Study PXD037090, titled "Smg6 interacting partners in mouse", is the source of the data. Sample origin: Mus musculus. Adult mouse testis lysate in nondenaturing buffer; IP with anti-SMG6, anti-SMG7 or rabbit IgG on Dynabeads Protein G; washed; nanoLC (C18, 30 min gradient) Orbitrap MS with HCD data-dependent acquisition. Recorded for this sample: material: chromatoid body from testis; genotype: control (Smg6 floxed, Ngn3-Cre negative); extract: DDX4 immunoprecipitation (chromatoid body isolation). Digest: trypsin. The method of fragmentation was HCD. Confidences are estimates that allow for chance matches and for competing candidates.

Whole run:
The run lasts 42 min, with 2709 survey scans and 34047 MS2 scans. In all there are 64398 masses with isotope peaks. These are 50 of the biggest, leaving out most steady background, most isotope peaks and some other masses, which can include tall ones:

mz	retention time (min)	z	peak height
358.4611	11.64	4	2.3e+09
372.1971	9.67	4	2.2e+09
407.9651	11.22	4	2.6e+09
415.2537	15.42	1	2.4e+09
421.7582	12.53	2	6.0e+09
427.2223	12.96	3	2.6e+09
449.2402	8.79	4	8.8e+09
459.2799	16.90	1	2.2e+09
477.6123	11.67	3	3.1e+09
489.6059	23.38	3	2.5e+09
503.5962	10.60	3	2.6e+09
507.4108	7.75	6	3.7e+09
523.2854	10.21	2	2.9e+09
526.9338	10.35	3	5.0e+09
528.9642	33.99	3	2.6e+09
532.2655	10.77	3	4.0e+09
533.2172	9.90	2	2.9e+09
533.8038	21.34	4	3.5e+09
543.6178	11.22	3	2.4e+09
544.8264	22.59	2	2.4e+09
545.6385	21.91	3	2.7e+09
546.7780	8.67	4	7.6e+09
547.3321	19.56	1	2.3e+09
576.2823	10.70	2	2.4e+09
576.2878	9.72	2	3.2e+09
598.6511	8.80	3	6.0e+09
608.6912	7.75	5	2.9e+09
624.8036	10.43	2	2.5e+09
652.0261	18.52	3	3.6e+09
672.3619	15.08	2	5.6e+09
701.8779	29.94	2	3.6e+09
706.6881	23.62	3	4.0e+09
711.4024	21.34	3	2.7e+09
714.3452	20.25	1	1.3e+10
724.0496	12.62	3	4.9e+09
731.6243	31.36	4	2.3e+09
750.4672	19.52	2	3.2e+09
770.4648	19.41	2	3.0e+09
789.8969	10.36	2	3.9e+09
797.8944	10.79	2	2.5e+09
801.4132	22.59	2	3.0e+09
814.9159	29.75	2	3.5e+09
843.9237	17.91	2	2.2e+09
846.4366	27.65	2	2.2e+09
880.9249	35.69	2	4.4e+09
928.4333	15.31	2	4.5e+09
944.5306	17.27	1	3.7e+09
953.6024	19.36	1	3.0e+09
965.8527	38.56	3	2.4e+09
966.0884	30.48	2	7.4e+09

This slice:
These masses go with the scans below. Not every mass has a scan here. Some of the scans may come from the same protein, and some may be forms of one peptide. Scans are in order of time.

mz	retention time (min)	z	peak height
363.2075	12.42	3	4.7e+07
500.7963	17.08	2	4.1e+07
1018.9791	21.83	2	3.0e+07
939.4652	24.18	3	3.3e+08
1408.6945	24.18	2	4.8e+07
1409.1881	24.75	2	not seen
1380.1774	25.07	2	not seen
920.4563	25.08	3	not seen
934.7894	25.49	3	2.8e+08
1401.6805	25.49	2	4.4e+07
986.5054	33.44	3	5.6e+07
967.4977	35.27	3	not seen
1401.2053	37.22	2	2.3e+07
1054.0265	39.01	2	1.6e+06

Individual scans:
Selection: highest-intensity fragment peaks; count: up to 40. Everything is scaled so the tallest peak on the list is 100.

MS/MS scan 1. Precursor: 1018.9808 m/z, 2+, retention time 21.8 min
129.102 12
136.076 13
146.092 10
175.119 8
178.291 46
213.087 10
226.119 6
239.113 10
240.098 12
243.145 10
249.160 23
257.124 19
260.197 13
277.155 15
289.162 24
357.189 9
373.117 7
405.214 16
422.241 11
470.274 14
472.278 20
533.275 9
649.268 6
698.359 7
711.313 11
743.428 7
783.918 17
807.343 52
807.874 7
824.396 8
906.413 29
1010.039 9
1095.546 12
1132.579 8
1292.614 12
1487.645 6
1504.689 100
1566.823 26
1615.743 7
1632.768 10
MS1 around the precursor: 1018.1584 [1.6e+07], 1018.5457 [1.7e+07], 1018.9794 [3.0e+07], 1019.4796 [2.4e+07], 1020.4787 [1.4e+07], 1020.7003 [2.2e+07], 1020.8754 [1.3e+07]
Possible identities:
1. YLQQPDC(cam)LLVGTNMDNR - 0.99
Protein: Glycerol-3-phosphate phosphatase (Pgp, Q8CHP8)
Explained peaks:
- 175.119: y1
- 289.162: y2
- 649.268: y5
- 807.343: y7
- 906.413: y8
- 1132.579: y10
- 1292.614: y11
- 1504.689: y13
- 1632.768: y14
- 277.155: b2
- 405.214: b3
- 533.275: b4
- 807.874: y14-H2O²⁺
- 249.160: a2
- 213.087: int PD
- 226.119: int QP
- 257.124: int QQ
- 373.117: int PDC(cam)
- 698.359: int PDC(cam)LLV
- 136.076: imm Y
Probable second peptide in the scan: NKNLPPQEQMISALPDIK/2 at m/z 1018.54, with b2 243.145, y2 260.197, b3 357.189, b4 470.274, y4 472.278, y7 743.428, y14 1566.823

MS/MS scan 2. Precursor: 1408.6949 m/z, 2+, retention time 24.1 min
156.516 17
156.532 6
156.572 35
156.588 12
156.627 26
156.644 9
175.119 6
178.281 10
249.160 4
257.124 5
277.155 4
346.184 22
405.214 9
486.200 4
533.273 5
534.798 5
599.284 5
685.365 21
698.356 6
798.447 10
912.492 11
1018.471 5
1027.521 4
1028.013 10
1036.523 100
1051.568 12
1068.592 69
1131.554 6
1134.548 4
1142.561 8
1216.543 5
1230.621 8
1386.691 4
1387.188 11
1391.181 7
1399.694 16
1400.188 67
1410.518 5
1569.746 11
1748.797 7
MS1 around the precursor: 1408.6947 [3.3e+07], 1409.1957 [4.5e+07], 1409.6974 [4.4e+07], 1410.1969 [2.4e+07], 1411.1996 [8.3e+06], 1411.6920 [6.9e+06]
Against scan 1, this peptide measures about 779.43 Da heavier. Recurring here: that scan's b2, b3, b4 and y1. Shifted by that mass: that scan's y2 to 1068.592 (y9 here).
Possible identities:
1. YLQQPDC(cam)LLVGTNMDNRLPLENGR - 0.99
Protein: Glycerol-3-phosphate phosphatase (Pgp, Q8CHP8)
Explained peaks:
- 175.119: y1
- 346.184: y3
- 685.365: y6
- 798.447: y7
- 1068.592: y9
- 1036.523: y18²⁺
- 1142.561: y20²⁺
- 277.155: b2
- 405.214: b3
- 533.273: b4
- 1018.471: b8
- 1131.554: b9
- 1230.621: b10
- 1748.797: b15
- 1051.568: y9-NH3
- 1569.746: y14-NH3
- 1027.521: y18-H2O²⁺
- 1028.013: y18-NH3²⁺
- 249.160: a2
- 1399.694: precursor-H2O²⁺
- 1400.188: precursor-NH3²⁺
- 257.124: int QQ
- 486.200: int PDC(cam)L
- 599.284: int PDC(cam)LL
- 698.356: int PDC(cam)LLV

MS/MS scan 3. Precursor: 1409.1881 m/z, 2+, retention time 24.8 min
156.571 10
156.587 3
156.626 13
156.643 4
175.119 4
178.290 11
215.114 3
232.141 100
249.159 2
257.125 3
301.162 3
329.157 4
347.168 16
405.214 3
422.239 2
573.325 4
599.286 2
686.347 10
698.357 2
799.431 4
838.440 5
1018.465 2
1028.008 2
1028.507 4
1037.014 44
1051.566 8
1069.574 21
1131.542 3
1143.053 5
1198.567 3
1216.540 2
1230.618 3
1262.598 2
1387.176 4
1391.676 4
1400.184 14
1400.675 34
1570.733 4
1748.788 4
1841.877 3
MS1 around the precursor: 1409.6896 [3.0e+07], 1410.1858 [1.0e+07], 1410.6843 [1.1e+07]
Against scan 2, this peptide measures about 0.99 Da heavier. Shared peaks include that scan's b3, b8, b9, b10, b15 and y1. Moved by the same mass, divided by the ion's charge: scan 2's y3 to 347.168, y6 to 686.347, y7 to 799.431, y9 to 1069.574, y18²⁺ to 1037.014.
Possible identities:
1. YLQQPDC(cam)LLVGTNMDNRLPLEN(deam)GR - 0.99
Protein: Glycerol-3-phosphate phosphatase (Pgp, Q8CHP8)
Explained peaks:
- 175.119: y1
- 232.141: y2
- 347.168: y3
- 686.347: y6
- 799.431: y7
- 1069.574: y9
- 1037.014: y18²⁺
- 1143.053: y20²⁺
- 405.214: b3
- 1018.465: b8
- 1131.542: b9
- 1230.618: b10
- 1748.788: b15
- 215.114: y2-NH3
- 329.157: y3-H2O
- 1051.566: y9-H2O
- 1570.733: y14-NH3
- 1028.008: y18-H2O²⁺
- 1028.507: y18-NH3²⁺
- 1198.567: y21-NH3²⁺
- 1262.598: y22-NH3²⁺
- 249.159: a2
- 1400.184: precursor-H2O²⁺
- 1400.675: precursor-NH3²⁺
- 257.125: int QQ
- 599.286: int PDC(cam)LL
- 698.357: int PDC(cam)LLV

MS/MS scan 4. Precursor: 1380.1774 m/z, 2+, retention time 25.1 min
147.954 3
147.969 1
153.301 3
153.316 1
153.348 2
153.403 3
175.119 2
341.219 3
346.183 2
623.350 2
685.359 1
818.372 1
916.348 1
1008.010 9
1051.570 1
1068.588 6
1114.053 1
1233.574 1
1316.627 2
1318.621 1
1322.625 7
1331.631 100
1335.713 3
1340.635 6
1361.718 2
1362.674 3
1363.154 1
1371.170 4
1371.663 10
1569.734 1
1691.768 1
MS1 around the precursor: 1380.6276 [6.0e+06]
Relative to scan 2, the neutral mass is about 57.03 Da lighter. Shared peaks include scan 2's y1, y3, y6 and y9. Moved by the same mass, divided by the ion's charge: scan 2's b15 to 1691.768, y18²⁺ to 1008.010, y20²⁺ to 1114.053.
Possible identities:
1. YLQQPDCLLVGTNMDNRLPLENGR - 0.90
Protein: Glycerol-3-phosphate phosphatase (Pgp, Q8CHP8)
Explained peaks:
- 175.119: y1
- 346.183: y3
- 685.359: y6
- 1068.588: y9
- 1008.010: y18²⁺
- 1114.053: y20²⁺
- 1691.768: b15
- 1051.570: y9-NH3
- 1569.734: y14-NH3
- 1371.170: precursor-H2O²⁺
- 1371.663: precursor-NH3²⁺

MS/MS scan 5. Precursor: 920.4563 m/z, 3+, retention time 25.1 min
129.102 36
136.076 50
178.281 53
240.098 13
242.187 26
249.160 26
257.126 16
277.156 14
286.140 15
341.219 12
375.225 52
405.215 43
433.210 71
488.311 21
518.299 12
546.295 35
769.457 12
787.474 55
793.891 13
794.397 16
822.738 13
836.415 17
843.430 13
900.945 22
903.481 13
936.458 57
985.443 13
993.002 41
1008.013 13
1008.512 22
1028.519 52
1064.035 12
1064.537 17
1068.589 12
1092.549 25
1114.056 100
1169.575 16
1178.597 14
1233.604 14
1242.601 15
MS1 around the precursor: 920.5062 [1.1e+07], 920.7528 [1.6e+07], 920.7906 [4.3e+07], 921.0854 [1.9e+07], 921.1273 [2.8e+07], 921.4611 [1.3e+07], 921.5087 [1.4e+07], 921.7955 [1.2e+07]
Same neutral mass as scan 4, at another charge and at about the same time. Recurring here: scan 4's y9, y18²⁺ and y20²⁺.
Possible identities:
1. YLQQPDCLLVGTNMDNRLPLENGR - 0.90
Protein: Glycerol-3-phosphate phosphatase (Pgp, Q8CHP8)
Explained peaks:
- 1068.589: y9
- 793.891: y14²⁺
- 843.430: y15²⁺
- 1008.013: y18²⁺
- 1114.056: y20²⁺
- 277.156: b2
- 405.215: b3
- 1169.575: y21-NH3²⁺
- 1233.604: y22-NH3²⁺
- 249.160: a2
- 136.076: imm Y
- 794.397: y14²⁺ iso1
- 1008.512: y18²⁺ iso1

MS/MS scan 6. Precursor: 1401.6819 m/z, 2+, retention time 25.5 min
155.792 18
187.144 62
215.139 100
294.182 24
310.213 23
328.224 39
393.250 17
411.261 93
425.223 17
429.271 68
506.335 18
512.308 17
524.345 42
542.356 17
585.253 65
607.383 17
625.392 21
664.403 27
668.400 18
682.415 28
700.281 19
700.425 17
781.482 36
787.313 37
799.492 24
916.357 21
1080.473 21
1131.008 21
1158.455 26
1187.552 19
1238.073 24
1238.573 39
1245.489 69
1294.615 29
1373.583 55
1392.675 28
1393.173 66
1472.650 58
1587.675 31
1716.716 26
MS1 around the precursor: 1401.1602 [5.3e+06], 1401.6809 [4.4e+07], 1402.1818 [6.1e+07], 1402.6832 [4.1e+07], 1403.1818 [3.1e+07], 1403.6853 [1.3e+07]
Possible identities:
1. TILTLTGVSSLEDVKSNQESDC(cam)MFK - 0.99
Protein: Glycerol-3-phosphate phosphatase (Pgp, Q8CHP8)
Explained peaks:
- 294.182: y2
- 425.223: y3
- 585.253: y4
- 700.281: y5
- 787.313: y6
- 916.357: y7
- 1158.455: y9
- 1245.489: y10
- 1373.583: y11
- 1472.650: y12
- 1587.675: y13
- 1716.716: y14
- 1131.008: y20²⁺
- 1187.552: y21²⁺
- 1238.073: y22²⁺
- 1294.615: y23²⁺
- 215.139: b2
- 328.224: b3
- 429.271: b4
- 542.356: b5
- 700.425: b7
- 799.492: b8
- 310.213: b3-H2O
- 411.261: b4-H2O
- 524.345: b5-H2O
- 625.392: b6-H2O
- 682.415: b7-H2O
- 781.482: b8-H2O
- 187.144: a2
- 1392.675: precursor-H2O²⁺
- 1393.173: precursor-NH3²⁺
- 1238.573: y22²⁺ iso1

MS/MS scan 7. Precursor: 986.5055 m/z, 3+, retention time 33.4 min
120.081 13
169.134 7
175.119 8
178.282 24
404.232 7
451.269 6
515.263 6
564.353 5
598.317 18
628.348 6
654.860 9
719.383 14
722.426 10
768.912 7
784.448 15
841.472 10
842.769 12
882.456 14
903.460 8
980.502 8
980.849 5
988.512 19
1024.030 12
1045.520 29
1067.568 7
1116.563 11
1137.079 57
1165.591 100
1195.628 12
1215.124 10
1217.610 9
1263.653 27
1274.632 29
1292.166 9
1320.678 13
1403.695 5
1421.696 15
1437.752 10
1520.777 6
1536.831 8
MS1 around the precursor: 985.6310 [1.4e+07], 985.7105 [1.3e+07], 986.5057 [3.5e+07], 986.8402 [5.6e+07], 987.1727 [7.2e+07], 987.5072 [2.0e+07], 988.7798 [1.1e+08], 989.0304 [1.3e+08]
Possible identities:
1. RLGFGGPVGPEAGLEVFGTAYC(cam)SALYLR - 0.99
Protein: Glycerol-3-phosphate phosphatase (Pgp, Q8CHP8)
Explained peaks:
- 175.119: y1
- 451.269: y3
- 564.353: y4
- 722.426: y6
- 882.456: y7
- 1045.520: y8
- 1116.563: y9
- 1217.610: y10
- 1274.632: y11
- 1421.696: y12
- 1520.777: y13
- 1137.079: y21²⁺
- 784.448: b8
- 841.472: b9
- 1067.568: b11
- 1195.628: b13
- 598.317: b13²⁺
- 654.860: b14²⁺
- 1437.752: b15
- 719.383: b15²⁺
- 1536.831: b16
- 768.912: b16²⁺
- 1403.695: y12-H2O
- 980.502: precursor-H2O³⁺
- 980.849: precursor-NH3³⁺
- 120.081: imm F

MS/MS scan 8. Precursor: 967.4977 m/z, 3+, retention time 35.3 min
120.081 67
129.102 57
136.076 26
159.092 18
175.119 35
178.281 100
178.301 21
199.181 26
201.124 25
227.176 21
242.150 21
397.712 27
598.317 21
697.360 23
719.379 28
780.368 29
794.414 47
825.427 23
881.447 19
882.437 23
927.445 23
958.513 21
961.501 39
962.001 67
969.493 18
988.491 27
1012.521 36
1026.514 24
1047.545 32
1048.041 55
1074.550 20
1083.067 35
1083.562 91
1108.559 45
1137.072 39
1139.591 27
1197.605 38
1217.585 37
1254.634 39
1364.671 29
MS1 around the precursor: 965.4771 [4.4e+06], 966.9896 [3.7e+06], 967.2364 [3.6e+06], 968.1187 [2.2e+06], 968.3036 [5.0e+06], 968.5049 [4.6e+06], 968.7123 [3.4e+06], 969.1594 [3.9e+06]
Compared with scan 7, this peptide measures about 57.02 Da lighter. Shared peaks include that scan's b13²⁺, b15²⁺ and y1. Shifted by that mass, divided by the ion's charge: that scan's y7 to 825.427, y8 to 988.491, y11 to 1217.585, y12 to 1364.671, y21²⁺ to 1108.559.
Possible identities:
1. RLGFGGPVGPEAGLEVFGTAYCSALYLR - 0.90
Protein: Glycerol-3-phosphate phosphatase (Pgp, Q8CHP8)
Explained peaks:
- 175.119: y1
- 825.427: y7
- 988.491: y8
- 1217.585: y11
- 1364.671: y12
- 1108.559: y21²⁺
- 598.317: b13²⁺
- 719.379: b15²⁺
- 961.501: precursor-H2O³⁺
- 242.150: int AGL
- 120.081: imm F
- 136.076: imm Y

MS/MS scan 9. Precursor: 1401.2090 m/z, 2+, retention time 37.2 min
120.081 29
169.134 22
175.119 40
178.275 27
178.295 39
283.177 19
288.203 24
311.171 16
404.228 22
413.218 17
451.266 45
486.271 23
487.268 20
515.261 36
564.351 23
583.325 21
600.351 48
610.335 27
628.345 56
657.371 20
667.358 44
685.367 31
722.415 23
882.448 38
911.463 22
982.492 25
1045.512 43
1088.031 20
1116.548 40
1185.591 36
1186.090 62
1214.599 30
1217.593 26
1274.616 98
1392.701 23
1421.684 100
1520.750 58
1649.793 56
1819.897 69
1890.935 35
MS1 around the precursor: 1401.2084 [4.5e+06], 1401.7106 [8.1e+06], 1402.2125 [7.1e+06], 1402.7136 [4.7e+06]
Against scan 7, the neutral mass is about 156.09 Da lighter. The peaks in common include scan 7's y6, y7, y8, y9, y10, y11, y12 and y13. Moved by the same mass: that scan's b8 to 628.345 (b7 here), b9 to 685.367 (b8 here), b11 to 911.463 (b10 here).
Possible identities:
1. LGFGGPVGPEAGLEVFGTAYC(cam)SALYLR - 0.90
Protein: Glycerol-3-phosphate phosphatase (Pgp, Q8CHP8)
Explained peaks:
- 175.119: y1
- 288.203: y2
- 451.266: y3
- 564.351: y4
- 722.415: y6
- 882.448: y7
- 1045.512: y8
- 1116.548: y9
- 1217.593: y10
- 1274.616: y11
- 1421.684: y12
- 1520.750: y13
- 1649.793: y14
- 1819.897: y16
- 1890.935: y17
- 1185.591: y22²⁺
- 628.345: b7
- 685.367: b8
- 911.463: b10
- 982.492: b11
- 610.335: b7-H2O
- 667.358: b8-H2O
- 600.351: a7
- 657.371: a8
- 1392.701: precursor-NH3²⁺
- 311.171: int GGPV
- 120.081: imm F
- 1186.090: y22²⁺ iso1

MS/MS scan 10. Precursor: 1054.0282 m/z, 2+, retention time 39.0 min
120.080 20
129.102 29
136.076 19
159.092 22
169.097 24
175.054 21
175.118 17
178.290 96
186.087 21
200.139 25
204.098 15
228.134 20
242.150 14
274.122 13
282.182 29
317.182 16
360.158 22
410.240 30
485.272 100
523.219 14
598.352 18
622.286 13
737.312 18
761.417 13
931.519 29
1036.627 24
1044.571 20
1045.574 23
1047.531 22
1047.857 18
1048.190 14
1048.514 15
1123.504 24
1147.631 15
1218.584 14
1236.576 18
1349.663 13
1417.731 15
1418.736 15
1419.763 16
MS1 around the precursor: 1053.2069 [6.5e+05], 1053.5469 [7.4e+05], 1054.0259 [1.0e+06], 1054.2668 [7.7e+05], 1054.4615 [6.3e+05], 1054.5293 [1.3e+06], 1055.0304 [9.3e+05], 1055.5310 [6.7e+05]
Possible identities:
1. (carb)-MVPDFYVDSIADLLPALQG - 0.35
Protein: Glycerol-3-phosphate phosphatase (Pgp, Q8CHP8), if the peptide is right
Explained peaks:
- 204.098: y2
- 317.182: y3
- 485.272: y5
- 598.352: y6
- 175.054: b1
- 274.122: b2
- 186.087: y2-H2O
- 282.182: int LPA
- 360.158: int PDF
- 410.240: int PALQ
- 523.219: int PDFY
- 622.286: int PDFYV
- 737.312: int PDFYVD
- 120.080: imm F
- 136.076: imm Y

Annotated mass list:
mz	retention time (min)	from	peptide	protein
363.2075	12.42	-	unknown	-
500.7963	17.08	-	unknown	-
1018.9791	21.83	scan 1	YLQQPDC(cam)LLVGTNMDNR	Pgp
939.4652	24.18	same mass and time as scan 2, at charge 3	YLQQPDC(cam)LLVGTNMDNRLPLENGR	Pgp
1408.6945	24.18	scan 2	YLQQPDC(cam)LLVGTNMDNRLPLENGR	Pgp
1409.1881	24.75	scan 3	YLQQPDC(cam)LLVGTNMDNRLPLEN(deam)GR	Pgp
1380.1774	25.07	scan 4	YLQQPDCLLVGTNMDNRLPLENGR	Pgp
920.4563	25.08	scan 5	YLQQPDCLLVGTNMDNRLPLENGR	Pgp
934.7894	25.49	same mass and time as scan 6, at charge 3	TILTLTGVSSLEDVKSNQESDC(cam)MFK	Pgp
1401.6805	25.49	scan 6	TILTLTGVSSLEDVKSNQESDC(cam)MFK	Pgp
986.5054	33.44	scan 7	RLGFGGPVGPEAGLEVFGTAYC(cam)SALYLR	Pgp
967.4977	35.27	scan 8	RLGFGGPVGPEAGLEVFGTAYCSALYLR	Pgp
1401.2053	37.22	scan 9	LGFGGPVGPEAGLEVFGTAYC(cam)SALYLR	Pgp
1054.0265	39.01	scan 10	(carb)-MVPDFYVDSIADLLPALQG (only a guess)	Pgp, if the peptide is right

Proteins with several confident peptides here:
- Scans 1, 2, 3, 4, 5, 6, 7, 8 and 9: 5 peptides of Glycerol-3-phosphate phosphatase (Pgp, Q8CHP8). These scans cover residues 83-110, 187-210 and 276-300 of its 321 residues. Scan 10 may belong here too.